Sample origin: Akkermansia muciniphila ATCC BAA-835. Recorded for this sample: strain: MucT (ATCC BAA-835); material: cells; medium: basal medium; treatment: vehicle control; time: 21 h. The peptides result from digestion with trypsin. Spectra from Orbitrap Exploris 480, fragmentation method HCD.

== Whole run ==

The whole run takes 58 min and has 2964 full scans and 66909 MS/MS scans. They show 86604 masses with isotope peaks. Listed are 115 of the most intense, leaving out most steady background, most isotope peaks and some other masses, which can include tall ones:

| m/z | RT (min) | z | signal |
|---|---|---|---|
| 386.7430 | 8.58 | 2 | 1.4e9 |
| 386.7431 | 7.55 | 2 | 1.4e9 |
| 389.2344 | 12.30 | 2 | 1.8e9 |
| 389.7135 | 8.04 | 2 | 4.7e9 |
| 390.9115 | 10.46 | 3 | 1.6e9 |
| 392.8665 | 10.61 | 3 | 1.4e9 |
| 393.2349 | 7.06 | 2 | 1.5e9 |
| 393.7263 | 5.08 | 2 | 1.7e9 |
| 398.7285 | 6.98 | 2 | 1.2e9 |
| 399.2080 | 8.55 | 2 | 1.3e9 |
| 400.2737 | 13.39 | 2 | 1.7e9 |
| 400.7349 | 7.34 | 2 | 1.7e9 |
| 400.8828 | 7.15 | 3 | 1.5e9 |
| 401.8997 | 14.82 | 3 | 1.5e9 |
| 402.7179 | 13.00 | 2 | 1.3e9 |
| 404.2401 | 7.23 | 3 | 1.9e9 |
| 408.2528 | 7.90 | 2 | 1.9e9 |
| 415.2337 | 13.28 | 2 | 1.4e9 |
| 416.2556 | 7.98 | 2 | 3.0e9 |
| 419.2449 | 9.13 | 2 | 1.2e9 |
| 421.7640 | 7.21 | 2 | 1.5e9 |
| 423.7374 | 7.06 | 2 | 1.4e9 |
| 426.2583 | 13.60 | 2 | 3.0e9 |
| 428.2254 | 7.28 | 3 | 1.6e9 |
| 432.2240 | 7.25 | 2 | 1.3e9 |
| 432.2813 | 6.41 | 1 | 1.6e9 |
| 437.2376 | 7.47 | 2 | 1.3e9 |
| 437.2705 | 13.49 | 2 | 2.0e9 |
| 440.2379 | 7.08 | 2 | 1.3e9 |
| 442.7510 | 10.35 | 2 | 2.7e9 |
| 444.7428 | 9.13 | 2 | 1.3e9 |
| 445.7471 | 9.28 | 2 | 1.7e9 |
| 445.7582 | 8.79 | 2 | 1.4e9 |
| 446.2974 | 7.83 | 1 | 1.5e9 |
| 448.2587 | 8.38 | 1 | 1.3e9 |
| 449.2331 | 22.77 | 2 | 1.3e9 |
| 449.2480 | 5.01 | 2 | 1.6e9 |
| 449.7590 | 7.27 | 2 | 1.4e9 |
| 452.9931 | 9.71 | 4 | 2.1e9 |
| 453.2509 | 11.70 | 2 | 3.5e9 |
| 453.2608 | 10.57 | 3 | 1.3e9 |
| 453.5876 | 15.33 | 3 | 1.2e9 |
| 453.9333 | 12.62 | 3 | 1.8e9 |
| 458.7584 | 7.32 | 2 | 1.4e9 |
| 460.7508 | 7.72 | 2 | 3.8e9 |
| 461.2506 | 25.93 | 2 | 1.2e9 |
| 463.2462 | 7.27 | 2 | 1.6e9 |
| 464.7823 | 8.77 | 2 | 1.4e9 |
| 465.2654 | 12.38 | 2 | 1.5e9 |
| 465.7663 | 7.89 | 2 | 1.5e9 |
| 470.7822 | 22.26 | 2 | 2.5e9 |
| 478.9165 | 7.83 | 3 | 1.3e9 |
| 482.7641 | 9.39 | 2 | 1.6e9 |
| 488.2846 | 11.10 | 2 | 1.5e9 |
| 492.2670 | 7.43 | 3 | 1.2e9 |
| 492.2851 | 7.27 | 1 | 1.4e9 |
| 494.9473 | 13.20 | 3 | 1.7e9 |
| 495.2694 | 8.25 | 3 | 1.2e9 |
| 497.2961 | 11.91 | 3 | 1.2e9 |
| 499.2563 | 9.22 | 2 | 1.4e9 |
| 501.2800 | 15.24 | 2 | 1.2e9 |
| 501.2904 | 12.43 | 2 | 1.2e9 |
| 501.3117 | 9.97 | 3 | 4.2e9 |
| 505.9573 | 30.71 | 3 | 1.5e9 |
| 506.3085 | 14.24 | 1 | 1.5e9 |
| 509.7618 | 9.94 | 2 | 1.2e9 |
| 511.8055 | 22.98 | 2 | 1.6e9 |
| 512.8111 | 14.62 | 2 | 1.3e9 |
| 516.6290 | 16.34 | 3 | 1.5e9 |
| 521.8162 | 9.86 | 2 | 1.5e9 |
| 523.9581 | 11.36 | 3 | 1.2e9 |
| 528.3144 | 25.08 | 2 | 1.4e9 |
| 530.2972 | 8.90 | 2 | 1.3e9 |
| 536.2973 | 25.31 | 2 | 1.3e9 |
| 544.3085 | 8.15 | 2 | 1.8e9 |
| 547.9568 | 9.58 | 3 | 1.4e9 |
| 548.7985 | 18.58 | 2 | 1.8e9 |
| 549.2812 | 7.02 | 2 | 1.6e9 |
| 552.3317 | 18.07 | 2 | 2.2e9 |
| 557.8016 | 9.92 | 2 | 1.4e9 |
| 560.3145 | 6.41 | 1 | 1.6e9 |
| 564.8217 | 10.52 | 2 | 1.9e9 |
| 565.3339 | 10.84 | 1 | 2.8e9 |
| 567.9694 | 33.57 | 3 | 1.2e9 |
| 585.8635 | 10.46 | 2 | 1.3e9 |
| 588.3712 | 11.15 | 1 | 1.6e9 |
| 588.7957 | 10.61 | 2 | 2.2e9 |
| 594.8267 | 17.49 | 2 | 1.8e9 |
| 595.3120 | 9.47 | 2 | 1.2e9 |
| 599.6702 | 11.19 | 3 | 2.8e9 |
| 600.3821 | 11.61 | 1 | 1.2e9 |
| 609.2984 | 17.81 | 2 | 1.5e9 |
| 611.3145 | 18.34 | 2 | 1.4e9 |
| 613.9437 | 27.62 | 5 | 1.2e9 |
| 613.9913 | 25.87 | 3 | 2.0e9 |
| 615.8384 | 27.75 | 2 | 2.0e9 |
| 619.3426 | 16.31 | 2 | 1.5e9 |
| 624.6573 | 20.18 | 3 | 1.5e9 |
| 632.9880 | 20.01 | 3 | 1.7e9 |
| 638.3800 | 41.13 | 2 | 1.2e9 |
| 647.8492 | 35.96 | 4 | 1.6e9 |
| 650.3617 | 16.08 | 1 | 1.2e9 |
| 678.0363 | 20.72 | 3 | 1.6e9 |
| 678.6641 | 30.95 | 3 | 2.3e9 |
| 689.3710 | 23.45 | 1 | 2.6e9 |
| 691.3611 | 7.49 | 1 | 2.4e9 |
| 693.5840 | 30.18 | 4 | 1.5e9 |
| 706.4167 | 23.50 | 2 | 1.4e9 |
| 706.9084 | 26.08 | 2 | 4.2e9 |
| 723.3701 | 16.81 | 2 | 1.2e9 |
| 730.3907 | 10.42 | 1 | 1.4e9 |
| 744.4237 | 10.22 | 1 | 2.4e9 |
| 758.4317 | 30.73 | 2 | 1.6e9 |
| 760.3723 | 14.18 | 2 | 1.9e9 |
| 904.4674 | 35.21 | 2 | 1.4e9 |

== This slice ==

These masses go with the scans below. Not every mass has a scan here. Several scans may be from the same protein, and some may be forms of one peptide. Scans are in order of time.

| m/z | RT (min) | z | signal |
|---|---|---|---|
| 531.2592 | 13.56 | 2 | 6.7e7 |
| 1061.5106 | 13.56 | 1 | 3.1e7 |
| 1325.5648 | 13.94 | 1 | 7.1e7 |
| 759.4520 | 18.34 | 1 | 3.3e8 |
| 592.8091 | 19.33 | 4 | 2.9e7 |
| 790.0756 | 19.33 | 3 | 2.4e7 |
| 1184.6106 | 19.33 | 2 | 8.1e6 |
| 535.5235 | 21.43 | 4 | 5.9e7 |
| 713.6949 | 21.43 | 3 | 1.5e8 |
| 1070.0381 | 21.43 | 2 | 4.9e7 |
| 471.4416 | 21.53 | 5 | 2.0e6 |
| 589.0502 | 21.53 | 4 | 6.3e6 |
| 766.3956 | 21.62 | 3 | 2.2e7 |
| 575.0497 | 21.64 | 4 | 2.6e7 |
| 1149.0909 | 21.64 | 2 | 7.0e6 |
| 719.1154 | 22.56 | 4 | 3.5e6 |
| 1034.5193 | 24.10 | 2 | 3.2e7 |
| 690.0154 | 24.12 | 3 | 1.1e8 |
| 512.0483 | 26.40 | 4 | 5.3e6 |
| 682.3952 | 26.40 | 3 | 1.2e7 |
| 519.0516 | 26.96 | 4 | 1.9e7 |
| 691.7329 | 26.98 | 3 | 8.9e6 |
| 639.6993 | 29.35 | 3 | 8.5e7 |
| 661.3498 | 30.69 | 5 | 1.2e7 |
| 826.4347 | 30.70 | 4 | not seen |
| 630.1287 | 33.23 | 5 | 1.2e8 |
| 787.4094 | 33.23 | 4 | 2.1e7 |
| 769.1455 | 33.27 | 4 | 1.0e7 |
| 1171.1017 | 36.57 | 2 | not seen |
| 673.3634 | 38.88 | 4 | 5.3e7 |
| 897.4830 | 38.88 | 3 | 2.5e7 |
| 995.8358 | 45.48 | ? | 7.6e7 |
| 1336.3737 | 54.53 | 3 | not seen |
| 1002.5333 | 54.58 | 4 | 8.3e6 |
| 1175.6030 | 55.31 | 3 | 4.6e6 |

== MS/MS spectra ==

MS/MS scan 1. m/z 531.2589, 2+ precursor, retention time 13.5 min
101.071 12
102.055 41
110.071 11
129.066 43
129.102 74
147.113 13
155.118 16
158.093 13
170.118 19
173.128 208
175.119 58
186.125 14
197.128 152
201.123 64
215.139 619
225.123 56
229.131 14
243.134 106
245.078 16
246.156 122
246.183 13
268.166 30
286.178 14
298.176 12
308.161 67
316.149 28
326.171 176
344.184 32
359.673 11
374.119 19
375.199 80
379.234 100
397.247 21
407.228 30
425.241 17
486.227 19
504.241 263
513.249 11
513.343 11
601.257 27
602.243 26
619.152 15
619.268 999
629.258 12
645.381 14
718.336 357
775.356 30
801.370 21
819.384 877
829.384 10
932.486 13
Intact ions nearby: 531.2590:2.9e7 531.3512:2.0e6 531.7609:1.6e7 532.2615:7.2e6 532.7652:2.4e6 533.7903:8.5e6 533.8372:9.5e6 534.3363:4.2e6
Fragment assignments: 102.055 (a1) | 158.093 (y1-17) | 173.128 (internal TV-28) | 175.119 (y1) | 201.123 (internal TV) | 215.139 (a2) | 225.123 (b2-18) | 229.131 (y2-17) | 243.134 (b2) | 245.078 (internal DE) | 246.156 (y2) | 316.149 (internal TVD) | 326.171 (b3-18) | 344.184 (b3) | 359.673 (y6^2+) | 374.119 (internal DEE) | 375.199 (y3) | 425.241 (b4-18) | 486.227 (y4-18) | 504.241 (y4) | 601.257 (y5-18) | 602.243 (y5-17) | 619.268 (y5) | 718.336 (y6) | 801.370 (y7-18) | 819.384 (y7)
Top hit: EITVDEEAR [99%]
Protein: Transcription termination/antitermination protein NusA (nusA, B2UQQ4)

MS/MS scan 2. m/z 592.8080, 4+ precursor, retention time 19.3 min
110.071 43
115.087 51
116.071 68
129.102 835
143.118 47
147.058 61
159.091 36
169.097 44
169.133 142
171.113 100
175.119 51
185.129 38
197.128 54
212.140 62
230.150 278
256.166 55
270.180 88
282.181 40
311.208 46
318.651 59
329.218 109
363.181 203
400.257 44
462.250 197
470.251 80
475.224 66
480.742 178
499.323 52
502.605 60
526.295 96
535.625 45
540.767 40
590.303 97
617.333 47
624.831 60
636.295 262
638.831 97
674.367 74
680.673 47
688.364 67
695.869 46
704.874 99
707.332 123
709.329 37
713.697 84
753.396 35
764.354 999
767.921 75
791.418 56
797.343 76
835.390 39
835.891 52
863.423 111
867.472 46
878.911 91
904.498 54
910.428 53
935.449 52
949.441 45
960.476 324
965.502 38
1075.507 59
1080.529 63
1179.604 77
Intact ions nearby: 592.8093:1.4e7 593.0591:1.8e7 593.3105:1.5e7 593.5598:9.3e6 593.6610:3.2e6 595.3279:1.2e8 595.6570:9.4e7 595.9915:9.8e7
Fragment assignments: 110.071 (immonium H) | 143.118 (a2) | 171.113 (b2) | 175.119 (y1) | 270.180 (b3) | 590.303 (b11^2+) | 638.831 (b12^2+) | 688.364 (b13^2+) | 965.502 (b9) | 1075.507 (y11-17) | 1179.604 (b11)
Top hit: VAVISHDDKVDPVGACVGM[Oxidation]RGAR [90%]
Protein: Transcription termination/antitermination protein NusA (nusA, B2UQQ4)

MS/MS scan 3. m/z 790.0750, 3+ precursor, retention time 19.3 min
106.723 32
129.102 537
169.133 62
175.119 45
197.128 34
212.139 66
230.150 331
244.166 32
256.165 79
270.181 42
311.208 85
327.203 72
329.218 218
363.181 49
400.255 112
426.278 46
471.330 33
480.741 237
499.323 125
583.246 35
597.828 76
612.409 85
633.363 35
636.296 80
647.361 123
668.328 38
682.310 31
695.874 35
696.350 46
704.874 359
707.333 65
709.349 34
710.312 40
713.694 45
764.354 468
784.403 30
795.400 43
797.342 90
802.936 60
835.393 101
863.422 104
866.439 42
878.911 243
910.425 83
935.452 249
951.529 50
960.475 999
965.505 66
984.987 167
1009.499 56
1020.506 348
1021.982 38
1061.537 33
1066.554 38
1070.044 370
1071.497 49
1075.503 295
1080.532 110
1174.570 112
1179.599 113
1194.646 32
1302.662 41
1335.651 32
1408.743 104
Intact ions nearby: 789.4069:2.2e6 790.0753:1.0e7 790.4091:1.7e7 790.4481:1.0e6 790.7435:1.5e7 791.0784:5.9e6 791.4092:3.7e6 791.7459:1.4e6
The same neutral mass as scan 2, in a different charge state and at about the same time. The peaks in common include that scan's b3, b9, b11 and y1.
Fragment assignments: 175.119 (y1) | 270.181 (b3) | 784.403 (p-17^3+) | 795.400 (b16-17^2+) | 965.505 (b9) | 1075.503 (y11-17) | 1179.599 (b11)
Top hit: VAVISHDDKVDPVGACVGM[Oxidation]RGAR [60%]; alternatively something else [40%]
Protein: Transcription termination/antitermination protein NusA (nusA, B2UQQ4), if the peptide is right

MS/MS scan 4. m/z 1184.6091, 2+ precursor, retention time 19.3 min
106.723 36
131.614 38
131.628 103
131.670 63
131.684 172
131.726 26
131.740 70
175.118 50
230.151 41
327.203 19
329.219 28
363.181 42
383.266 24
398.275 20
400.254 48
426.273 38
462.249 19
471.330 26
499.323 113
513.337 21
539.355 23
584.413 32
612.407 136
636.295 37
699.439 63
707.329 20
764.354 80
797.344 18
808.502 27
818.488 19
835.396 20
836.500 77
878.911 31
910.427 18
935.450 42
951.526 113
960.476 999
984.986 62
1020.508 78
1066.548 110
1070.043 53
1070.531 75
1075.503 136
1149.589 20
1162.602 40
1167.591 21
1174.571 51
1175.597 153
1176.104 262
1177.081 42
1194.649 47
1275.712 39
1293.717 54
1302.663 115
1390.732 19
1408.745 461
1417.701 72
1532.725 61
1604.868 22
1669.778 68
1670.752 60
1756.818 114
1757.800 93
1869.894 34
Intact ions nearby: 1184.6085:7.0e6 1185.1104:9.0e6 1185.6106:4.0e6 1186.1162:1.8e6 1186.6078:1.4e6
Fragment assignments: 175.118 (y1) | 230.151 (b2) | 329.219 (b3) | 363.181 (y3) | 383.266 (internal VAVI) | 398.275 (internal KVAV) | 400.254 (b4) | 462.249 (y4) | 471.330 (a5) | 499.323 (b5) | 584.413 (a6) | 612.407 (b6) | 636.295 (y5) | 699.439 (b7) | 707.329 (y6) | 764.354 (y7) | 808.502 (a8) | 818.488 (b8-18) | 835.396 (y15^2+) | 836.500 (b8) | 878.911 (y16^2+) | 935.450 (y17^2+) | 951.526 (b9) | 960.476 (y9) | 984.986 (y18^2+) | 1020.508 (y19^2+) | 1066.548 (b10) | 1070.043 (y20^2+) | 1075.503 (y10) | 1174.571 (y11) | 1175.597 (p-18^2+) | 1176.104 (p-17^2+) | 1194.649 (b11) | 1275.712 (b12-18) | 1293.717 (b12) | 1302.663 (y12) | 1390.732 (b13-18) | 1408.745 (b13) | 1417.701 (y13) | 1532.725 (y14) | 1604.868 (b15) | 1669.778 (y15) | 1756.818 (y16) | 1869.894 (y17)
Top hit: TKVAVISHDDKVDPVGAC[Propionamide]VGMR [90%]
Protein: Transcription termination/antitermination protein NusA (nusA, B2UQQ4)

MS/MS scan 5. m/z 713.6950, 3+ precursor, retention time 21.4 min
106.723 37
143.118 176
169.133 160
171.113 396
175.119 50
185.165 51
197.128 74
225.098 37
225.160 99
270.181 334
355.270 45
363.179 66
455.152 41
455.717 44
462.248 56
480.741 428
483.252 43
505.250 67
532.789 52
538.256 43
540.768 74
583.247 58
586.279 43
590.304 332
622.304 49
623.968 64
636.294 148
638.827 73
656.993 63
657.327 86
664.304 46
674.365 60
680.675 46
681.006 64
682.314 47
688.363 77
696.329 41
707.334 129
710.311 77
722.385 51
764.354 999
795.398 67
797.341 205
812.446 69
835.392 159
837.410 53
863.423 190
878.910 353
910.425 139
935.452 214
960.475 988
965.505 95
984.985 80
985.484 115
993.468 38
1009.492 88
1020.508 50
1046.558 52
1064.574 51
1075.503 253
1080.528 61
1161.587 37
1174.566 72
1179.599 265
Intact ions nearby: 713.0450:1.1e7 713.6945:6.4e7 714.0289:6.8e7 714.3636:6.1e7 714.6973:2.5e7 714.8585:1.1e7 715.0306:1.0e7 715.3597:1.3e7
Compared with scan 4, this peptide measures about 229.14 Da lighter. Recurring here: that scan's y9, y10, y11, y15^2+, y16^2+, y17^2+, y18^2+ and y19^2+. Moved by the same mass: that scan's b4 to 171.113 (b2 here), b5 to 270.181 (b3 here), b9 to 722.385 (b7 here), b10 to 837.410 (b8 here), b11 to 965.505 (b9 here).
Fragment assignments: 143.118 (a2) | 169.133 (internal PV-28) | 171.113 (b2) | 175.119 (y1) | 197.128 (internal PV) | 225.098 (internal SH) | 270.181 (b3) | 363.179 (y3) | 455.152 (internal SHDD) | 462.248 (y4) | 480.741 (y9^2+) | 483.252 (b9^2+) | 532.789 (b10^2+) | 538.256 (y10^2+) | 590.304 (b11^2+) | 623.968 (y17^3+) | 636.294 (y5) | 638.827 (b12^2+) | 656.993 (y18^3+) | 657.327 (y18^3+ isotope) | 680.675 (y19^3+) | 681.006 (y19^3+ isotope) | 688.363 (b13^2+) | 707.334 (y6) | 722.385 (b7) | 764.354 (y7) | 835.392 (y15^2+) | 837.410 (b8) | 863.423 (y8) | 878.910 (y16^2+) | 935.452 (y17^2+) | 960.475 (y9) | 965.505 (b9) | 984.985 (y18^2+) | 985.484 (y18^2+ isotope) | 1020.508 (y19^2+) | 1046.558 (b10-18) | 1064.574 (b10) | 1075.503 (y10) | 1161.587 (b11-18) | 1174.566 (y11) | 1179.599 (b11)
Top hit: VAVISHDDKVDPVGAC[Propionamide]VGMR [90%]
Protein: Transcription termination/antitermination protein NusA (nusA, B2UQQ4)

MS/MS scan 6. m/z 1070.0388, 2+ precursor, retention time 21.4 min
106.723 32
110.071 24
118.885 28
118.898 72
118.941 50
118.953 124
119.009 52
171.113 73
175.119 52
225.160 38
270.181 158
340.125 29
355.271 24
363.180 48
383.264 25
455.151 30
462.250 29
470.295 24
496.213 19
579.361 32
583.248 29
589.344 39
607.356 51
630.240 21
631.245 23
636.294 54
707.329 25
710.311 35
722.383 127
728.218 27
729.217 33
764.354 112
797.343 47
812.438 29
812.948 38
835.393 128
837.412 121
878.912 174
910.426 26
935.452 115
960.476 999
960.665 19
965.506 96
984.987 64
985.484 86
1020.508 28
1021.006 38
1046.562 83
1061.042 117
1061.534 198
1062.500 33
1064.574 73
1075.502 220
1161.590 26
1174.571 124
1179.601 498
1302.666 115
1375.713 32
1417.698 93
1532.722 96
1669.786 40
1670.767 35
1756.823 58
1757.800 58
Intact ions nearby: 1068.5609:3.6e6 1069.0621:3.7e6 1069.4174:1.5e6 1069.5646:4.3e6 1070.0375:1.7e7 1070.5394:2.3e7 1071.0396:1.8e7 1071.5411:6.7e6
The same neutral mass as scan 5, at another charge and at about the same time. Shared peaks include that scan's y9, y10, y11, y15^2+, y16^2+, y17^2+, y18^2+ and y19^2+.
Fragment assignments: 110.071 (immonium H) | 171.113 (b2) | 175.119 (y1) | 270.181 (b3) | 340.125 (internal SHD) | 355.271 (a4) | 363.180 (y3) | 383.264 (b4) | 455.151 (internal SHDD) | 462.250 (y4) | 470.295 (b5) | 496.213 (internal HDDK) | 579.361 (a6) | 589.344 (b6-18) | 607.356 (b6) | 636.294 (y5) | 707.329 (y6) | 722.383 (b7) | 764.354 (y7) | 835.393 (y15^2+) | 837.412 (b8) | 878.912 (y16^2+) | 935.452 (y17^2+) | 960.476 (y9) | 965.506 (b9) | 984.987 (y18^2+) | 985.484 (y18^2+ isotope) | 1020.508 (y19^2+) | 1021.006 (y19^2+ isotope) | 1046.562 (b10-18) | 1061.042 (p-18^2+) | 1061.534 (p-17^2+) | 1064.574 (b10) | 1075.502 (y10) | 1161.590 (b11-18) | 1174.571 (y11) | 1179.601 (b11) | 1302.666 (y12) | 1375.713 (b13) | 1417.698 (y13) | 1532.722 (y14) | 1669.786 (y15) | 1756.823 (y16)
Top hit: VAVISHDDKVDPVGAC[Propionamide]VGMR [90%]
Protein: Transcription termination/antitermination protein NusA (nusA, B2UQQ4)

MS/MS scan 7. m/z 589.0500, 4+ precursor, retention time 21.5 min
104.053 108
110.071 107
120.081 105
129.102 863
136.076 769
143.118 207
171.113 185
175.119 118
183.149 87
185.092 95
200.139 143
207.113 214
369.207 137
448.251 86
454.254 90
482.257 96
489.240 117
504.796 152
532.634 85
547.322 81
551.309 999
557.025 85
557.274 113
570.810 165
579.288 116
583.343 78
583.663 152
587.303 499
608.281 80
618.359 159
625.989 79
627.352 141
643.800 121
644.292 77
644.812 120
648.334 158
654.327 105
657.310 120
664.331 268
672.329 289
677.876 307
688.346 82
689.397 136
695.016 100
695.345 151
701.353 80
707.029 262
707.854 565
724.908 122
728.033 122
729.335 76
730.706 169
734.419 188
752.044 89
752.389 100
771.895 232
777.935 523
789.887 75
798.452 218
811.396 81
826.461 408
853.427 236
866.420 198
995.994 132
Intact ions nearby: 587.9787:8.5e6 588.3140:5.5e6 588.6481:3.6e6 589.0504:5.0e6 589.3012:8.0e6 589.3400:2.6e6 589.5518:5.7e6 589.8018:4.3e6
Fragment assignments: 104.053 (immonium M) | 110.071 (immonium H) | 143.118 (a2) | 171.113 (b2) | 175.119 (y1) | 489.240 (y10^2+) | 587.303 (y12^2+) | 644.812 (y13^2+) | 657.310 (y19^3+) | 695.016 (y20^3+) | 695.345 (y20^3+ isotope) | 728.033 (y21^3+) | 752.389 (b15^2+) | 853.427 (b17^2+)
Top hit: VAVISHDDKVDPVGACVGMRGAR with an M+1 precursor [85%]; alternatively something else [15%]
Protein: Transcription termination/antitermination protein NusA (nusA, B2UQQ4)

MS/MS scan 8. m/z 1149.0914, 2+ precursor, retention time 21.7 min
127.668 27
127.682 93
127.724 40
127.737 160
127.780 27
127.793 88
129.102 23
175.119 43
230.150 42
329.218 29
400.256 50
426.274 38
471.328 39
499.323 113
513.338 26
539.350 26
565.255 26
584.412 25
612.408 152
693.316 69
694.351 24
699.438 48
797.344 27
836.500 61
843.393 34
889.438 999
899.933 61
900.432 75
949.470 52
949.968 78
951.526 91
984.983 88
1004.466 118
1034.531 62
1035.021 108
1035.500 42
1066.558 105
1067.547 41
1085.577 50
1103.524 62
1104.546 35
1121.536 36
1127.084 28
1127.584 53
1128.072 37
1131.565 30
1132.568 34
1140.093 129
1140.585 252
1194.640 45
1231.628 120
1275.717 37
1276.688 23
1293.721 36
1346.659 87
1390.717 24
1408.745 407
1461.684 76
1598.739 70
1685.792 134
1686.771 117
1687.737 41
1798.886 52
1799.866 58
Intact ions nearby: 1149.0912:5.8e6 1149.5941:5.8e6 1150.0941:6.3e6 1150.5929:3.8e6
Against scan 4, this peptide measures about 71.04 Da lighter. Recurring here: that scan's b7, b8, b9, b10, b11, b12, b13 and y1. Moved by the same mass: that scan's y5 to 565.255, y7 to 693.316, y9 to 889.438, y10 to 1004.466, y11 to 1103.524.
Fragment assignments: 175.119 (y1) | 230.150 (b2) | 329.218 (b3) | 400.256 (b4) | 471.328 (a5) | 499.323 (b5) | 565.255 (y5) | 584.412 (a6) | 612.408 (b6) | 693.316 (y7) | 699.438 (b7) | 836.500 (b8) | 843.393 (y16^2+) | 889.438 (y9) | 899.933 (y17^2+) | 900.432 (y17^2+ isotope) | 949.470 (y18^2+) | 949.968 (y18^2+ isotope) | 951.526 (b9) | 984.983 (y19^2+) | 1004.466 (y10) | 1034.531 (y20^2+) | 1066.558 (b10) | 1103.524 (y11) | 1140.093 (p-18^2+) | 1140.585 (p-17^2+) | 1194.640 (b11) | 1231.628 (y12) | 1275.717 (b12-18) | 1276.688 (b12-17) | 1293.721 (b12) | 1346.659 (y13) | 1390.717 (b13-18) | 1408.745 (b13) | 1461.684 (y14) | 1598.739 (y15) | 1685.792 (y16)
Top hit: TKVAVISHDDKVDPVGACVGMR [99%]
Protein: Transcription termination/antitermination protein NusA (nusA, B2UQQ4)

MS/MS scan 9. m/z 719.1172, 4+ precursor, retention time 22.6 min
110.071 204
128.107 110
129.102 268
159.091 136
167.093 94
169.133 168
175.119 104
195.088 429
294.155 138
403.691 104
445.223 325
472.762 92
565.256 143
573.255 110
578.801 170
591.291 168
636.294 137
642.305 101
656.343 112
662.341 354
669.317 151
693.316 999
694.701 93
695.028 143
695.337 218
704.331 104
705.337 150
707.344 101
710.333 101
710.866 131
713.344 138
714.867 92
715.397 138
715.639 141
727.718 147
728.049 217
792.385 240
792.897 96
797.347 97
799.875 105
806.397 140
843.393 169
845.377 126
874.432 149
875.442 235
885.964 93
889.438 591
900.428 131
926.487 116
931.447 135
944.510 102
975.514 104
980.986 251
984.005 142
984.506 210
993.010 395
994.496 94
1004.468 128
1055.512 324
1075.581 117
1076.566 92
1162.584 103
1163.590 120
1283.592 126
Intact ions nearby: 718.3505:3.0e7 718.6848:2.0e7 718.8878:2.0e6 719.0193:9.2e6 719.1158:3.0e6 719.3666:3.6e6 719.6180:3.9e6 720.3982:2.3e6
Compared with scan 8, the neutral mass is about 576.27 Da heavier. Recurring here: that scan's y1, y5, y7, y9, y10 and y16^2+. Moved by the same mass: scan 8's b5 to 1075.581 (b10 here).
Fragment assignments: 110.071 (immonium H) | 175.119 (y1) | 445.223 (y9^2+) | 565.256 (y5) | 636.294 (y6) | 662.341 (b18^3+) | 693.316 (y7) | 694.701 (b19^3+) | 714.867 (p-17^4+) | 727.718 (b20^3+) | 728.049 (b20^3+ isotope) | 792.385 (y8) | 799.875 (y15^2+) | 843.393 (y16^2+) | 885.964 (b16^2+) | 889.438 (y9) | 926.487 (b17-18^2+) | 984.005 (b18-18^2+) | 984.506 (b18-17^2+) | 993.010 (b18^2+) | 1004.468 (y10) | 1075.581 (b10)
Top hit: EAGYRTKVAVISHDDKVDPVGACVGMR [90%]
Protein: Transcription termination/antitermination protein NusA (nusA, B2UQQ4)

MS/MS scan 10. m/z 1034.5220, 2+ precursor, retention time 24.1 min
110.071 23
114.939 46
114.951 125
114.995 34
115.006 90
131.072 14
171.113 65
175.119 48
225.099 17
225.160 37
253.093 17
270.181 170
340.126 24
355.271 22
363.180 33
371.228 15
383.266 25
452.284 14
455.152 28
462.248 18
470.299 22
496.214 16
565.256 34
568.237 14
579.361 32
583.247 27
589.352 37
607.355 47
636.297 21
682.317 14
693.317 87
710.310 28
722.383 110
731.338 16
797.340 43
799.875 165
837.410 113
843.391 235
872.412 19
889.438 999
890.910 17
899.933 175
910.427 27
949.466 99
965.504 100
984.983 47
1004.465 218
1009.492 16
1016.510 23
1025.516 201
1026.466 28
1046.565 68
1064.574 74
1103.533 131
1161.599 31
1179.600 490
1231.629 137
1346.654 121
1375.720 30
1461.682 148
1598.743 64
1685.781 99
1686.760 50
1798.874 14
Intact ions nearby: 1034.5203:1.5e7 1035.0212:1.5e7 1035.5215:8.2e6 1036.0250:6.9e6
Relative to scan 6, this peptide measures about 71.03 Da lighter. Shared peaks include that scan's b8, b9, b10, b11, b13, y1, y3 and y4. Moved by the same mass: that scan's y5 to 565.256, y6 to 636.297, y7 to 693.317, y9 to 889.438, y10 to 1004.465.
Fragment assignments: 110.071 (immonium H) | 171.113 (b2) | 175.119 (y1) | 225.099 (internal SH) | 253.093 (internal HD) | 270.181 (b3) | 340.126 (internal SHD) | 355.271 (a4) | 363.180 (y3) | 371.228 (internal AVIS) | 383.266 (b4) | 452.284 (b5-18) | 455.152 (internal SHDD) | 462.248 (y4) | 470.299 (b5) | 496.214 (internal HDDK) | 565.256 (y5) | 579.361 (a6) | 607.355 (b6) | 636.297 (y6) | 693.317 (y7) | 722.383 (b7) | 731.338 (y14^2+) | 799.875 (y15^2+) | 837.410 (b8) | 843.391 (y16^2+) | 872.412 (y9-17) | 889.438 (y9) | 899.933 (y17^2+) | 949.466 (y18^2+) | 965.504 (b9) | 984.983 (y19^2+) | 1004.465 (y10) | 1025.516 (p-18^2+) | 1046.565 (b10-18) | 1064.574 (b10) | 1103.533 (y11) | 1161.599 (b11-18) | 1179.600 (b11) | 1231.629 (y12) | 1346.654 (y13) | 1375.720 (b13) | 1461.682 (y14) | 1598.743 (y15) | 1685.781 (y16)
Top hit: VAVISHDDKVDPVGACVGMR [99%]
Protein: Transcription termination/antitermination protein NusA (nusA, B2UQQ4)

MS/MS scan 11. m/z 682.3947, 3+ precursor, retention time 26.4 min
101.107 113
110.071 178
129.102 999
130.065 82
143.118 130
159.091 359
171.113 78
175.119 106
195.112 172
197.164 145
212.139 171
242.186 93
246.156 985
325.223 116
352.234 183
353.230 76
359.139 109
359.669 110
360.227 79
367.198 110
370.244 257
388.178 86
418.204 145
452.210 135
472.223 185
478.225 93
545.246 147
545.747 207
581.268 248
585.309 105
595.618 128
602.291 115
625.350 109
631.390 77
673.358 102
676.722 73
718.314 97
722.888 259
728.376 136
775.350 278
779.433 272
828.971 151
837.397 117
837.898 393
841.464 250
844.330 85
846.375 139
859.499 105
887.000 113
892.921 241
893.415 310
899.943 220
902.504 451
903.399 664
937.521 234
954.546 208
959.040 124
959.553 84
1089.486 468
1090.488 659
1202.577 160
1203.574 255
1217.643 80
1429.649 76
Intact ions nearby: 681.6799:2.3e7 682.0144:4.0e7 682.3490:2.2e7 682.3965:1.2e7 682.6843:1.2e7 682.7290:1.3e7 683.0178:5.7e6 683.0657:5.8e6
Fragment assignments: 101.107 (a1) | 175.119 (y1) | 242.186 (b2) | 631.390 (y6) | 673.358 (y12^2+) | 676.722 (p-17^3+) | 722.888 (y13^2+) | 779.433 (y14^2+) | 828.971 (y15^2+) | 859.499 (y8) | 902.504 (y16^2+) | 959.040 (y17^2+) | 1217.643 (y11)
Top hit: KIFVIVQDDKDLSKAIGR [99%]
Protein: Transcription termination/antitermination protein NusA (nusA, B2UQQ4)

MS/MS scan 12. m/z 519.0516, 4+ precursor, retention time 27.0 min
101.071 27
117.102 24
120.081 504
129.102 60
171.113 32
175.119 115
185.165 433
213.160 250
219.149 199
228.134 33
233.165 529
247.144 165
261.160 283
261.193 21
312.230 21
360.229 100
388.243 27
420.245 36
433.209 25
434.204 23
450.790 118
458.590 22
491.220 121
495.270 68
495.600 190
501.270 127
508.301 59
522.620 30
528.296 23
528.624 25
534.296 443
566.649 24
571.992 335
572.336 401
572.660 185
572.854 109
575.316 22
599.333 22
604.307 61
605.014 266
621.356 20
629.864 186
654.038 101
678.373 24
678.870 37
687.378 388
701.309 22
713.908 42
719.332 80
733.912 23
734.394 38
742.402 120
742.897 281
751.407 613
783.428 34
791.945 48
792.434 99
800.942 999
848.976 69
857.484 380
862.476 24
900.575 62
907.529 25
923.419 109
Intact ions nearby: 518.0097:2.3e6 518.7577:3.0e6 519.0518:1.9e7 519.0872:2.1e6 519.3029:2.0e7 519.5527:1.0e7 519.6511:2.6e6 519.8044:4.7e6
Fragment assignments: 101.071 (immonium Q) | 120.081 (immonium F) | 175.119 (y1) | 185.165 (internal VI-28) | 213.160 (internal VI) | 219.149 (internal FV-28) | 228.134 (internal VQ) | 233.165 (a2) | 247.144 (internal FV) | 261.160 (b2) | 312.230 (internal VIV) | 360.229 (b3) | 388.243 (y3) | 420.245 (y11^3+) | 450.790 (y8^2+) | 458.590 (y12^3+) | 501.270 (y13^3+) | 508.301 (y9^2+) | 534.296 (y14^3+) | 571.992 (y15^3+) | 605.014 (y16^3+) | 621.356 (y11-17^2+) | 629.864 (y11^2+) | 654.038 (y17^3+) | 678.870 (y12-17^2+) | 742.897 (b13-17^2+) | 791.945 (y14-18^2+) | 792.434 (y14-17^2+) | 800.942 (y14^2+) | 848.976 (y15-17^2+) | 857.484 (y15^2+) | 900.575 (y8)
Top hit: IFVIVQDDKDLSKAIGRR [99%]
Protein: Transcription termination/antitermination protein NusA (nusA, B2UQQ4)
Further peaks fit a co-eluting peptide: IGFDLGGSDR/2 at m/z 518.76, with 171.113 (b2) | 433.209 (b4) | 491.220 (y5) | 604.307 (y6) | 719.332 (y7) | 923.419 (y9)

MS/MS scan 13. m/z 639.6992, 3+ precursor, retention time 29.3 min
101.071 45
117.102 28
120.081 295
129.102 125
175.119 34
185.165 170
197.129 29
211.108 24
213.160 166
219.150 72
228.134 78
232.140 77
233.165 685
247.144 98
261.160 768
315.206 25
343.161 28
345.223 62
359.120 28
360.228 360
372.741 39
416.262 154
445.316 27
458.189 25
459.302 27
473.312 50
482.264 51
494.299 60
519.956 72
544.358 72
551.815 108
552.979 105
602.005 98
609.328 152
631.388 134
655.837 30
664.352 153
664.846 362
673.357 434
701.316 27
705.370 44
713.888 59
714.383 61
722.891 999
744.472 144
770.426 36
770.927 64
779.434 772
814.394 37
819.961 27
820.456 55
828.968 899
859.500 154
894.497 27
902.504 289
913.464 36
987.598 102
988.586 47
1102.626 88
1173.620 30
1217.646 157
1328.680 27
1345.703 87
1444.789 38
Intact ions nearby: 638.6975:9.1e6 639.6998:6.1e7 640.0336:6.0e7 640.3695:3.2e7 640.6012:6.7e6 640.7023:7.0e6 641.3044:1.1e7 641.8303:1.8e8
Against scan 11, the neutral mass is about 128.09 Da lighter. Recurring here: that scan's y6, y8, y11, y12^2+, y13^2+, y14^2+, y15^2+ and y16^2+.
Fragment assignments: 101.071 (immonium Q) | 120.081 (immonium F) | 175.119 (y1) | 185.165 (internal VI-28) | 213.160 (internal VI) | 219.150 (internal FV-28) | 228.134 (internal VQ) | 232.140 (y2) | 233.165 (a2) | 247.144 (internal FV) | 261.160 (b2) | 343.161 (internal VQD) | 345.223 (y3) | 359.120 (internal QDD) | 360.228 (b3) | 372.741 (y7^2+) | 416.262 (y4) | 445.316 (a4) | 458.189 (internal VQDD) | 473.312 (b4) | 494.299 (y9^2+) | 519.956 (y14^3+) | 544.358 (y5) | 551.815 (y10^2+) | 552.979 (y15^3+) | 602.005 (y16^3+) | 609.328 (y11^2+) | 631.388 (y6) | 664.352 (y12-18^2+) | 664.846 (y12-17^2+) | 673.357 (y12^2+) | 713.888 (y13-18^2+) | 714.383 (y13-17^2+) | 722.891 (y13^2+) | 744.472 (y7) | 770.426 (y14-18^2+) | 770.927 (y14-17^2+) | 779.434 (y14^2+) | 819.961 (y15-18^2+) | 820.456 (y15-17^2+) | 828.968 (y15^2+) | 859.500 (y8) | 902.504 (y16^2+) | 913.464 (b8-17) | 987.598 (y9) | 1102.626 (y10) | 1173.620 (b10) | 1217.646 (y11) | 1328.680 (y12-17) | 1345.703 (y12) | 1444.789 (y13)
Top hit: IFVIVQDDKDLSKAIGR [99%]
Protein: Transcription termination/antitermination protein NusA (nusA, B2UQQ4)

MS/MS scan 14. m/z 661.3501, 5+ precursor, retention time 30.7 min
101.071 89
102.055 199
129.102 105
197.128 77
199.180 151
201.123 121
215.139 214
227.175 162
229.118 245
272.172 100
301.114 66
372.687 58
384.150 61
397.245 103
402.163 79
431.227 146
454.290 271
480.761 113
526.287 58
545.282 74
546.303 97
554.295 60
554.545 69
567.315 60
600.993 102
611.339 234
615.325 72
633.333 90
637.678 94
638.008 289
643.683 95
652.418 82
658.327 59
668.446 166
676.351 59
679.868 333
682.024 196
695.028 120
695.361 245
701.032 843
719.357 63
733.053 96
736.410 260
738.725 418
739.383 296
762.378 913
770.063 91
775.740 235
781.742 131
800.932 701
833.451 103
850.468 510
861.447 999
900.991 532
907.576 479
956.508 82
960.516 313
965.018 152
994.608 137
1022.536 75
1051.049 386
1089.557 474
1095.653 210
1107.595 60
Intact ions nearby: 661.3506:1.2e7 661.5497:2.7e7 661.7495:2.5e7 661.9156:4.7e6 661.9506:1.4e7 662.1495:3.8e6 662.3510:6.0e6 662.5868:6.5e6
Fragment assignments: 101.071 (immonium Q) | 102.055 (immonium E) | 129.102 (y1-18) | 201.123 (internal TV) | 229.118 (internal EV) | 301.114 (internal GDQ) | 372.687 (b6-18^2+) | 402.163 (internal GDQT) | 431.227 (b7^2+) | 480.761 (b8^2+) | 526.287 (y9^2+) | 545.282 (b9^2+) | 546.303 (b4) | 600.993 (y16^3+) | 611.339 (y11^2+) | 615.325 (b5-18) | 633.333 (b5) | 643.683 (y17^3+) | 679.868 (y12^2+) | 682.024 (y18^3+) | 701.032 (y19^3+) | 736.410 (y13^2+) | 738.725 (y20^3+) | 762.378 (b6) | 781.742 (y21^3+) | 800.932 (y14^2+) | 833.451 (a7) | 850.468 (y15^2+) | 861.447 (b7) | 900.991 (y16^2+) | 956.508 (y17-17^2+) | 960.516 (b8) | 965.018 (y17^2+) | 1022.536 (y18^2+) | 1051.049 (y19^2+) | 1089.557 (b9) | 1107.595 (y20^2+)
Top hit: RLFESEVVEIGDQTVEIHGIAREAGYRTK [99%]
Protein: Transcription termination/antitermination protein NusA (nusA, B2UQQ4)

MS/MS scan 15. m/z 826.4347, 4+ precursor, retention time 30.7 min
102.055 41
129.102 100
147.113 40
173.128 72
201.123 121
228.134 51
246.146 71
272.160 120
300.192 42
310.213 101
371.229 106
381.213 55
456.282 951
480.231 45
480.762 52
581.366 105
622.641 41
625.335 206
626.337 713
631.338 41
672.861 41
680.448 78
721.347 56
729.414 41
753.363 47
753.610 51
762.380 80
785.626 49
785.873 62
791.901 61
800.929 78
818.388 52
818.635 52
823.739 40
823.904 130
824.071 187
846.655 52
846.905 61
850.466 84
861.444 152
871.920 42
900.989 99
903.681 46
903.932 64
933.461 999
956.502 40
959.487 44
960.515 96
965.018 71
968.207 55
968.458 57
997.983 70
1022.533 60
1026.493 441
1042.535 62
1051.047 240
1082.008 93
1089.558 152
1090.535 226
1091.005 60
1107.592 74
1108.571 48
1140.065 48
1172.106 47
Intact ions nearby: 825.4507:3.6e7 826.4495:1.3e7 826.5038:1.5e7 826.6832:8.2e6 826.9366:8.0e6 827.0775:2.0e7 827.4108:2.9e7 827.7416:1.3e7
The same neutral mass as scan 14, at another charge and at about the same time. Shared peaks include scan 14's b9, y14^2+, y15^2+, y16^2+, y17^2+, y18^2+, y19^2+ and y20^2+.
Fragment assignments: 102.055 (immonium E) | 129.102 (y1-18) | 147.113 (y1) | 480.762 (b8^2+) | 762.380 (b6) | 800.929 (y14^2+) | 850.466 (y15^2+) | 861.444 (b7) | 900.989 (y16^2+) | 956.502 (y17-17^2+) | 960.515 (b8) | 965.018 (y17^2+) | 1022.533 (y18^2+) | 1042.535 (y19-17^2+) | 1051.047 (y19^2+) | 1089.558 (b9) | 1107.592 (y20^2+) | 1172.106 (y21^2+)
Top hit: RLFESEVVEIGDQTVEIHGIAREAGYRTK [90%]
Protein: Transcription termination/antitermination protein NusA (nusA, B2UQQ4)

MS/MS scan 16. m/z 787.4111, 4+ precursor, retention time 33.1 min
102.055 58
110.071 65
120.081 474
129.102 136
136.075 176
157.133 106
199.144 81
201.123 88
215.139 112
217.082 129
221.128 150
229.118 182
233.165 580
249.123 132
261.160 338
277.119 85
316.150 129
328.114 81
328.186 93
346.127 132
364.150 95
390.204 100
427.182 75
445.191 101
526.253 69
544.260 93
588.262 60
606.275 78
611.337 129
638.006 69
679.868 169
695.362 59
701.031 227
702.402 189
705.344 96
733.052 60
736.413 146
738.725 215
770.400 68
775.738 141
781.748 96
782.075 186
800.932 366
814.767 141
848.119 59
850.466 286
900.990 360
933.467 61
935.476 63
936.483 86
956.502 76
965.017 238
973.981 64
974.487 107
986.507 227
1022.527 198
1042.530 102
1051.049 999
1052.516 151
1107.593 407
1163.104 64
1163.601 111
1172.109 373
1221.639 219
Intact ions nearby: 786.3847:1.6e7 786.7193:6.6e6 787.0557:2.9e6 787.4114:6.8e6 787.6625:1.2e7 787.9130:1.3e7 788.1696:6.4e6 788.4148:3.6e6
Relative to scan 15, this peptide measures about 156.09 Da lighter. Recurring here: scan 15's y14^2+, y15^2+, y16^2+, y17^2+, y18^2+, y19^2+, y20^2+ and y21^2+. Shifted by that mass: scan 15's b6 to 606.275 (b5 here), b7 to 705.344 (b6 here), b9 to 933.467 (b8 here).
Fragment assignments: 102.055 (immonium E) | 110.071 (immonium H) | 120.081 (immonium F) | 129.102 (y1-18) | 136.075 (immonium Y) | 199.144 (internal VV) | 201.123 (internal TV) | 217.082 (internal ES) | 229.118 (internal EV) | 233.165 (a2) | 249.123 (internal FE-28) | 261.160 (b2) | 277.119 (internal FE) | 316.150 (internal SEV) | 328.114 (internal ESE-18) | 328.186 (internal EVV) | 346.127 (internal ESE) | 364.150 (internal FES) | 390.204 (b3) | 445.191 (internal ESEV) | 588.262 (b5-18) | 606.275 (b5) | 611.337 (y11^2+) | 679.868 (y12^2+) | 701.031 (y19^3+) | 705.344 (b6) | 736.413 (y13^2+) | 738.725 (y20^3+) | 781.748 (y21^3+) | 800.932 (y14^2+) | 814.767 (y22^3+) | 850.466 (y15^2+) | 900.990 (y16^2+) | 933.467 (b8) | 956.502 (y17-17^2+) | 965.017 (y17^2+) | 1022.527 (y18^2+) | 1042.530 (y19-17^2+) | 1051.049 (y19^2+) | 1107.593 (y20^2+) | 1163.104 (y21-18^2+) | 1163.601 (y21-17^2+) | 1172.109 (y21^2+) | 1221.639 (y22^2+)
Top hit: LFESEVVEIGDQTVEIHGIAREAGYRTK [99%]
Protein: Transcription termination/antitermination protein NusA (nusA, B2UQQ4)

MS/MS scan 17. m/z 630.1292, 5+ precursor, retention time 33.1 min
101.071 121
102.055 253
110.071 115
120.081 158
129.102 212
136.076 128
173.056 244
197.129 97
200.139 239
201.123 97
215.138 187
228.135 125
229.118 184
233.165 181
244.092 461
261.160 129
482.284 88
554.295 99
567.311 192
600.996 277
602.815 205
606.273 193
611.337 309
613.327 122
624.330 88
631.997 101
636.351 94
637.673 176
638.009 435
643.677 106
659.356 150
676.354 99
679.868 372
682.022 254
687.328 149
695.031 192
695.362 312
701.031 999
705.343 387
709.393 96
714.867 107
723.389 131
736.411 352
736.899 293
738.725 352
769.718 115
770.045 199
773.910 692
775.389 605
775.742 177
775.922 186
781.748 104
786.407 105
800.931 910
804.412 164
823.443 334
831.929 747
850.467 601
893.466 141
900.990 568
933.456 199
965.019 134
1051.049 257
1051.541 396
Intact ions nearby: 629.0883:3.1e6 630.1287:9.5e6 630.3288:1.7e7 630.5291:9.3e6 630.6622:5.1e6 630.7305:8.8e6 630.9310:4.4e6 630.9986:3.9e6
Same neutral mass as scan 16, at another charge and at about the same time. The peaks in common include that scan's y14^2+, y15^2+, y16^2+, y17^2+, y19^2+, y19^3+, y20^3+ and y21^3+.
Fragment assignments: 101.071 (immonium Q) | 102.055 (immonium E) | 110.071 (immonium H) | 120.081 (immonium F) | 129.102 (y1-18) | 136.076 (immonium Y) | 173.056 (internal GD) | 201.123 (internal TV) | 229.118 (internal EV) | 233.165 (a2) | 244.092 (internal DQ) | 261.160 (b2) | 567.311 (y15^3+) | 600.996 (y16^3+) | 606.273 (b5) | 611.337 (y11^2+) | 643.677 (y17^3+) | 679.868 (y12^2+) | 682.022 (y18^3+) | 687.328 (b6-18) | 701.031 (y19^3+) | 705.343 (b6) | 736.411 (y13^2+) | 738.725 (y20^3+) | 781.748 (y21^3+) | 786.407 (b7-18) | 800.931 (y14^2+) | 804.412 (b7) | 850.467 (y15^2+) | 900.990 (y16^2+) | 933.456 (b8) | 965.019 (y17^2+) | 1051.049 (y19^2+)
Top hit: LFESEVVEIGDQTVEIHGIAREAGYRTK [99%]
Protein: Transcription termination/antitermination protein NusA (nusA, B2UQQ4)

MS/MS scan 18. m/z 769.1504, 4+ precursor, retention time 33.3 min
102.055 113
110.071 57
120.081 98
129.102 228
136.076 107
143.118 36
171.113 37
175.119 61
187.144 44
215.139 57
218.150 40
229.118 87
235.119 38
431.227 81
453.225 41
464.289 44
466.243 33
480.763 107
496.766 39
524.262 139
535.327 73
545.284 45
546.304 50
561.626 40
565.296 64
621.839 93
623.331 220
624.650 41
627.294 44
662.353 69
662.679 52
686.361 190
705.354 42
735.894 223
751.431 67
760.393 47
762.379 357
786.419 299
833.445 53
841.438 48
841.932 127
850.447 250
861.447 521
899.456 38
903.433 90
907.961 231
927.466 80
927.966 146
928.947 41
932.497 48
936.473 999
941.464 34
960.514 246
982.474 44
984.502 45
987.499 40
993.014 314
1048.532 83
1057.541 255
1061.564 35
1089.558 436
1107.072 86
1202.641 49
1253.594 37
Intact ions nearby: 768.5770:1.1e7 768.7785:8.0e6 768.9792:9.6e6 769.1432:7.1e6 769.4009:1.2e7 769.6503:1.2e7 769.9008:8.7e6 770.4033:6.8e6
Relative to scan 15, this peptide measures about 229.14 Da lighter. The peaks in common include scan 15's b6, b7, b8, b8^2+ and b9. Moved by the same mass, divided by the ion's charge: scan 15's y14^2+ to 686.361 (y12^2+ here), y15^2+ to 735.894 (y13^2+ here), y16^2+ to 786.419 (y14^2+ here), y17^2+ to 850.447 (y15^2+ here), y18^2+ to 907.961 (y16^2+ here).
Fragment assignments: 102.055 (immonium E) | 110.071 (immonium H) | 120.081 (immonium F) | 136.076 (immonium Y) | 143.118 (internal IG-28) | 171.113 (internal IG) | 175.119 (y1) | 229.118 (internal EV) | 431.227 (b7^2+) | 466.243 (y4) | 480.763 (b8^2+) | 496.766 (y9^2+) | 545.284 (b9^2+) | 546.304 (b4) | 565.296 (y10^2+) | 621.839 (y11^2+) | 624.650 (y17^3+) | 686.361 (y12^2+) | 705.354 (y19^3+) | 735.894 (y13^2+) | 762.379 (b6) | 786.419 (y14^2+) | 841.438 (y15-18^2+) | 841.932 (y15-17^2+) | 850.447 (y15^2+) | 861.447 (b7) | 899.456 (y16-17^2+) | 907.961 (y16^2+) | 927.466 (y17-18^2+) | 927.966 (y17-17^2+) | 936.473 (y17^2+) | 960.514 (b8) | 984.502 (y18-17^2+) | 993.014 (y18^2+) | 1048.532 (y19-18^2+) | 1057.541 (y19^2+) | 1061.564 (a9) | 1089.558 (b9) | 1107.072 (y20^2+) | 1202.641 (b10)
Top hit: RLFESEVVEIGDQTVEIHGIAREAGYR [99%]
Protein: Transcription termination/antitermination protein NusA (nusA, B2UQQ4)

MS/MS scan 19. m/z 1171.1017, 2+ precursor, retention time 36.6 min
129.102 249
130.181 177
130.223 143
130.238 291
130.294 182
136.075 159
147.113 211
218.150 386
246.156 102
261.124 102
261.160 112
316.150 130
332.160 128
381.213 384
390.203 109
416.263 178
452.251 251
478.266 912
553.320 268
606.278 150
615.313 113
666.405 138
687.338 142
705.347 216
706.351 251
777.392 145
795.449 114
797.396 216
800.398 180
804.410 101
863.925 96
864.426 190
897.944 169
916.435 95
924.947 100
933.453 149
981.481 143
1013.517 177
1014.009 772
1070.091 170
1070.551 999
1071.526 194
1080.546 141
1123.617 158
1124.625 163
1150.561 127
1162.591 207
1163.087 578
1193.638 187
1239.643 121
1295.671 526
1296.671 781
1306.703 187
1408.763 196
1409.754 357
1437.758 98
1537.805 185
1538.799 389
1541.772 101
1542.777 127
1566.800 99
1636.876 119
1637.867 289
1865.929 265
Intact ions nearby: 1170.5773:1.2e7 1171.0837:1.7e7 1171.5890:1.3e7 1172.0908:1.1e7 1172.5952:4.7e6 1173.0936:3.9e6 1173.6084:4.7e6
Compared with scan 17, the neutral mass is about 805.42 Da lighter. The peaks in common include scan 17's b2, b5, b6, b7 and b8.
Fragment assignments: 246.156 (y2) | 261.160 (b2) | 316.150 (internal SEV) | 390.203 (b3) | 416.263 (y4) | 553.320 (y5) | 606.278 (b5) | 666.405 (y6) | 687.338 (b6-18) | 705.347 (b6) | 795.449 (y7) | 804.410 (b7) | 933.453 (b8) | 1123.617 (y10) | 1124.625 (y10 isotope) | 1162.591 (p-17^2+) | 1295.671 (y12) | 1296.671 (y12 isotope) | 1408.763 (y13) | 1537.805 (y14) | 1636.876 (y15)
Top hit: LFESEVVEIGDQTVEIHGIAR [99%]
Protein: Transcription termination/antitermination protein NusA (nusA, B2UQQ4)
Further peaks fit a co-eluting peptide: RYGVSSFPSVLLMEGNGAPYAK/2 at m/z 1172.09, with 147.113 (y1) | 218.150 (y2) | 381.213 (y3) | 478.266 (y4) | 777.392 (y8) | 797.396 (b7) | 981.481 (b9) | 1080.546 (b10) | 1150.561 (y11) | 1193.638 (b11) | 1437.758 (b13) | 1566.800 (b14) | 1865.929 (b18)

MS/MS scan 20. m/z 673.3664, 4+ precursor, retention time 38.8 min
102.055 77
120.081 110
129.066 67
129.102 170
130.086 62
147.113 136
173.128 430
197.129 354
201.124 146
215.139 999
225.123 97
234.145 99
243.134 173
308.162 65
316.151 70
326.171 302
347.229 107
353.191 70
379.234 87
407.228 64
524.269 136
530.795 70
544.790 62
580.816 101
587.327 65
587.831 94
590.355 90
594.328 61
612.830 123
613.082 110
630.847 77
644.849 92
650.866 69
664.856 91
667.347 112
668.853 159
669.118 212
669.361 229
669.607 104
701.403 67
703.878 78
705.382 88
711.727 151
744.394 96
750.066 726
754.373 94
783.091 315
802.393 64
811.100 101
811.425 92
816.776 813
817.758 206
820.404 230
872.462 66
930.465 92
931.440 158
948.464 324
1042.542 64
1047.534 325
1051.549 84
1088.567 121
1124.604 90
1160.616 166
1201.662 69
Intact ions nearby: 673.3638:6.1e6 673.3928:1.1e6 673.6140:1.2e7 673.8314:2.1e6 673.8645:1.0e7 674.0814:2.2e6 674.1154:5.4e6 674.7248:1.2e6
Fragment assignments: 102.055 (a1) | 120.081 (immonium F) | 129.102 (y1-18) | 130.086 (y1-17) | 147.113 (y1) | 173.128 (internal TV-28) | 201.124 (internal TV) | 215.139 (a2) | 225.123 (b2-18) | 234.145 (y2) | 243.134 (b2) | 316.151 (internal TVD) | 326.171 (b3-18) | 347.229 (y3) | 353.191 (y6^2+) | 524.269 (y9^2+) | 580.816 (y10^2+) | 590.355 (y5) | 612.830 (y21^4+) | 613.082 (y21^4+ isotope) | 668.853 (p-18^4+) | 703.878 (y12^2+) | 705.382 (y6) | 711.727 (y18^3+) | 750.066 (y19^3+) | 783.091 (y20^3+) | 802.393 (y7-18) | 816.776 (y21^3+) | 820.404 (y7) | 931.440 (y8-17) | 948.464 (y8) | 1042.542 (b18-17^2+) | 1047.534 (y9) | 1124.604 (y19^2+) | 1160.616 (y10)
Top hit: EITVDEEARKIFVIVQDDKDLSK [90%]
Protein: Transcription termination/antitermination protein NusA (nusA, B2UQQ4)

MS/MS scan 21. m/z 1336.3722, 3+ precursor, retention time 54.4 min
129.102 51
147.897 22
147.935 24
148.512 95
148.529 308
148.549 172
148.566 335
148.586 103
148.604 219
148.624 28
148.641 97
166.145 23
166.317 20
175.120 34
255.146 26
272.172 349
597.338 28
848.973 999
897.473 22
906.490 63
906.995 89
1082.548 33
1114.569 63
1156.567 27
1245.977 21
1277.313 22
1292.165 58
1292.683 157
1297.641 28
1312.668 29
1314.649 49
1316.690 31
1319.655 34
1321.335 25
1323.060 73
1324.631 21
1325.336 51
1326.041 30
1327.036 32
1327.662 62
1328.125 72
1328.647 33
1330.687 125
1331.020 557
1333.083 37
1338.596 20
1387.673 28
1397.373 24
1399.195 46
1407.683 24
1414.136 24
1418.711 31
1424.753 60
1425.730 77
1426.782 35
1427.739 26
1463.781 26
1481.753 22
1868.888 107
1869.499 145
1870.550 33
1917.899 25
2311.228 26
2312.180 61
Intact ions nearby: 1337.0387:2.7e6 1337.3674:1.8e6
Fragment assignments: 175.120 (y1) | 255.146 (y2-17) | 272.172 (y2) | 597.338 (y5) | 848.973 (y15^2+) | 897.473 (y16-18^2+) | 906.490 (y16^2+) | 906.995 (y16^2+ isotope) | 1082.548 (b9) | 1114.569 (y19^2+) | 1292.165 (y22^2+) | 1292.683 (b11-17) | 1330.687 (p-17^3+) | 1331.020 (p-17^3+ isotope) | 1418.711 (b24-18^2+) | 1424.753 (b12) | 1427.739 (b24^2+)
Top hit: NIVRELNNEKVDILEWTEDPVTFVREALSPVEPR [90%]
Protein: Transcription termination/antitermination protein NusA (nusA, B2UQQ4)

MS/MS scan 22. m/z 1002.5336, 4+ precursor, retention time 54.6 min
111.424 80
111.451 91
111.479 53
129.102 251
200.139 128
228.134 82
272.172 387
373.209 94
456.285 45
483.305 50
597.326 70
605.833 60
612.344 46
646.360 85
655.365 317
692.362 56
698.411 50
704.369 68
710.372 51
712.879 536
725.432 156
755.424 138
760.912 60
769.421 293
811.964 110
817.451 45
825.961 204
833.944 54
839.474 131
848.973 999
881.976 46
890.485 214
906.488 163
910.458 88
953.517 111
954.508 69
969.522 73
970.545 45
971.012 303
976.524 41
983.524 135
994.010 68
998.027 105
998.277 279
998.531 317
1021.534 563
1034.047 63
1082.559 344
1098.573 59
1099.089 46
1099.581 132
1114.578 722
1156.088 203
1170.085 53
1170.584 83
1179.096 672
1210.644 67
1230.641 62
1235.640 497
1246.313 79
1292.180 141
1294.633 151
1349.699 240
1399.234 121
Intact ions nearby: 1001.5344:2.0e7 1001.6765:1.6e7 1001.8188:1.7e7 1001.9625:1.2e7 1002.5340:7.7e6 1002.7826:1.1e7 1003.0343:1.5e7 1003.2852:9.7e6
The same neutral mass as scan 21, in a different charge state and at about the same time. Shared peaks include scan 21's b9, y2, y15^2+, y16^2+, y19^2+ and y22^2+.
Fragment assignments: 200.139 (a2) | 228.134 (b2) | 272.172 (y2) | 456.285 (internal KVDI) | 483.305 (b4) | 605.833 (b10^2+) | 612.344 (b5) | 646.360 (b11-18^2+) | 655.365 (b11^2+) | 704.369 (b12-17^2+) | 712.879 (b12^2+) | 725.432 (b6) | 760.912 (b13-17^2+) | 769.421 (b13^2+) | 817.451 (b14-17^2+) | 825.961 (b14^2+) | 839.474 (b7) | 848.973 (y15^2+) | 881.976 (b15-17^2+) | 890.485 (b15^2+) | 906.488 (y16^2+) | 953.517 (b8) | 971.012 (y17^2+) | 983.524 (b16^2+) | 998.027 (p-18^4+) | 998.277 (p-17^4+) | 998.531 (p-17^4+ isotope) | 1021.534 (y18^2+) | 1034.047 (b17^2+) | 1082.559 (b9) | 1098.573 (b18^2+) | 1114.578 (y19^2+) | 1156.088 (b19^2+) | 1170.085 (y20-18^2+) | 1170.584 (y20-17^2+) | 1179.096 (y20^2+) | 1210.644 (b10) | 1235.640 (y21^2+) | 1292.180 (y22^2+) | 1349.699 (y23^2+) | 1399.234 (y24^2+)
Top hit: NIVRELNNEKVDILEWTEDPVTFVREALSPVEPR [99%]
Protein: Transcription termination/antitermination protein NusA (nusA, B2UQQ4)

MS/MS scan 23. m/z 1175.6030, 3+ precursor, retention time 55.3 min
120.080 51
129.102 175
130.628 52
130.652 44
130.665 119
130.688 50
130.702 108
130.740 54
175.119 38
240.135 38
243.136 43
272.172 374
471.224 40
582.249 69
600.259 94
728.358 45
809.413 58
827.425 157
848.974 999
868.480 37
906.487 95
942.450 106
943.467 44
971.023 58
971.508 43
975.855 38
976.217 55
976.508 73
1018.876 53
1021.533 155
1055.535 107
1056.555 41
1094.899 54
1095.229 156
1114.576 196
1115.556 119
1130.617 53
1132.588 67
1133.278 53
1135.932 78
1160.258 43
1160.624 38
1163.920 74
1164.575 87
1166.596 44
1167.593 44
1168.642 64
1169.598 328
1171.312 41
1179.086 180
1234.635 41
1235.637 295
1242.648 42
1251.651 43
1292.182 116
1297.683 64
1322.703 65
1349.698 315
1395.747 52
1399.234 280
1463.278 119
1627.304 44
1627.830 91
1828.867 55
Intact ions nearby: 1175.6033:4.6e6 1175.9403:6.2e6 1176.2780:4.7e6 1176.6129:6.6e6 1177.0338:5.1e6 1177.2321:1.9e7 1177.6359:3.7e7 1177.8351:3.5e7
Compared with scan 21, the neutral mass is about 482.31 Da lighter. The peaks in common include scan 21's y1, y2, y15^2+, y16^2+, y19^2+ and y22^2+. Moved by the same mass: scan 21's b12 to 942.450 (b8 here).
Fragment assignments: 120.080 (immonium F) | 175.119 (y1) | 243.136 (b2) | 272.172 (y2) | 471.224 (b4) | 582.249 (b5-18) | 600.259 (b5) | 728.358 (b6) | 809.413 (b7-18) | 827.425 (b7) | 848.974 (y15^2+) | 868.480 (y8) | 906.487 (y16^2+) | 942.450 (b8) | 971.023 (y17^2+) | 1021.533 (y18^2+) | 1055.535 (b9) | 1094.899 (y28^3+) | 1095.229 (y28^3+ isotope) | 1114.576 (y19^2+) | 1132.588 (y29^3+) | 1168.642 (b10) | 1169.598 (p-18^3+) | 1179.086 (y20^2+) | 1235.637 (y21^2+) | 1292.182 (y22^2+) | 1297.683 (b11) | 1349.698 (y23^2+) | 1399.234 (y24^2+) | 1463.278 (y25^2+) | 1627.304 (b28^2+) | 1828.867 (b15)
Top hit: ELNNEKVDILEWTEDPVTFVREALSPVEPR [99%]
Protein: Transcription termination/antitermination protein NusA (nusA, B2UQQ4)

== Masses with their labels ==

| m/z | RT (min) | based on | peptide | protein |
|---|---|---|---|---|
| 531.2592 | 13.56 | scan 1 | EITVDEEAR | nusA |
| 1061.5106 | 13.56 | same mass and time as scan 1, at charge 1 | EITVDEEAR | nusA |
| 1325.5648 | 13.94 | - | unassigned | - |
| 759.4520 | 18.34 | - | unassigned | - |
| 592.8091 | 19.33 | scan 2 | VAVISHDDKVDPVGACVGM[Oxidation]RGAR | nusA |
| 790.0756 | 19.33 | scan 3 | VAVISHDDKVDPVGACVGM[Oxidation]RGAR (uncertain) | nusA, if the peptide is right |
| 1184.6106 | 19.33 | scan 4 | TKVAVISHDDKVDPVGAC[Propionamide]VGMR | nusA |
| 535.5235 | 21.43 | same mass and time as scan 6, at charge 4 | VAVISHDDKVDPVGAC[Propionamide]VGMR | nusA |
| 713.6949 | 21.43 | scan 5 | VAVISHDDKVDPVGAC[Propionamide]VGMR | nusA |
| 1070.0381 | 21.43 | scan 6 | VAVISHDDKVDPVGAC[Propionamide]VGMR | nusA |
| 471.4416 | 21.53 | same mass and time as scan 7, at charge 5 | VAVISHDDKVDPVGACVGMRGAR with an M+1 precursor | nusA |
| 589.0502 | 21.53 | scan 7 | VAVISHDDKVDPVGACVGMRGAR with an M+1 precursor | nusA |
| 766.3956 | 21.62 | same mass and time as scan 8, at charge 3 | TKVAVISHDDKVDPVGACVGMR | nusA |
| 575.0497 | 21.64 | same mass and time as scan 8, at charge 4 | TKVAVISHDDKVDPVGACVGMR | nusA |
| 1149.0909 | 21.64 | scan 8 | TKVAVISHDDKVDPVGACVGMR | nusA |
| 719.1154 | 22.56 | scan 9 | EAGYRTKVAVISHDDKVDPVGACVGMR | nusA |
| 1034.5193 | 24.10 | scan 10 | VAVISHDDKVDPVGACVGMR | nusA |
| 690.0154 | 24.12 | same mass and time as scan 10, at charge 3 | VAVISHDDKVDPVGACVGMR | nusA |
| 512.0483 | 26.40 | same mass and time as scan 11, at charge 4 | KIFVIVQDDKDLSKAIGR | nusA |
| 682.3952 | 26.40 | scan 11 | KIFVIVQDDKDLSKAIGR | nusA |
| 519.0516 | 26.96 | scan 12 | IFVIVQDDKDLSKAIGRR | nusA |
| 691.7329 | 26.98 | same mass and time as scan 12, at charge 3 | IFVIVQDDKDLSKAIGRR | nusA |
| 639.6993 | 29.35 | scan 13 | IFVIVQDDKDLSKAIGR | nusA |
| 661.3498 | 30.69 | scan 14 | RLFESEVVEIGDQTVEIHGIAREAGYRTK | nusA |
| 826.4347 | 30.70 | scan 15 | RLFESEVVEIGDQTVEIHGIAREAGYRTK | nusA |
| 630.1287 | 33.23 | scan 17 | LFESEVVEIGDQTVEIHGIAREAGYRTK | nusA |
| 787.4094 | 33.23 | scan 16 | LFESEVVEIGDQTVEIHGIAREAGYRTK | nusA |
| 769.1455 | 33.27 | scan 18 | RLFESEVVEIGDQTVEIHGIAREAGYR | nusA |
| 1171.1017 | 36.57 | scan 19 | LFESEVVEIGDQTVEIHGIAR | nusA |
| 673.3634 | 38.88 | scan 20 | EITVDEEARKIFVIVQDDKDLSK | nusA |
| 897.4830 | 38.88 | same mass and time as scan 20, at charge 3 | EITVDEEARKIFVIVQDDKDLSK | nusA |
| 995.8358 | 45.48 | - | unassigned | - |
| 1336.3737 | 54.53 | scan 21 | NIVRELNNEKVDILEWTEDPVTFVREALSPVEPR | nusA |
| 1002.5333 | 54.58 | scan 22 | NIVRELNNEKVDILEWTEDPVTFVREALSPVEPR | nusA |
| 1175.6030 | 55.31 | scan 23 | ELNNEKVDILEWTEDPVTFVREALSPVEPR | nusA |

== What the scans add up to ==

- Scans 1, 2, 4, 5, 6, 7, 8, 9, 10, 11, 12, 13, 14, 15, 16, 17, 18, 19, 20, 21, 22 and 23: 15 peptides of Transcription termination/antitermination protein NusA (nusA, B2UQQ4). These scans cover residues 211-262 and 265-326 of its 431 residues. Scan 3 may belong here too.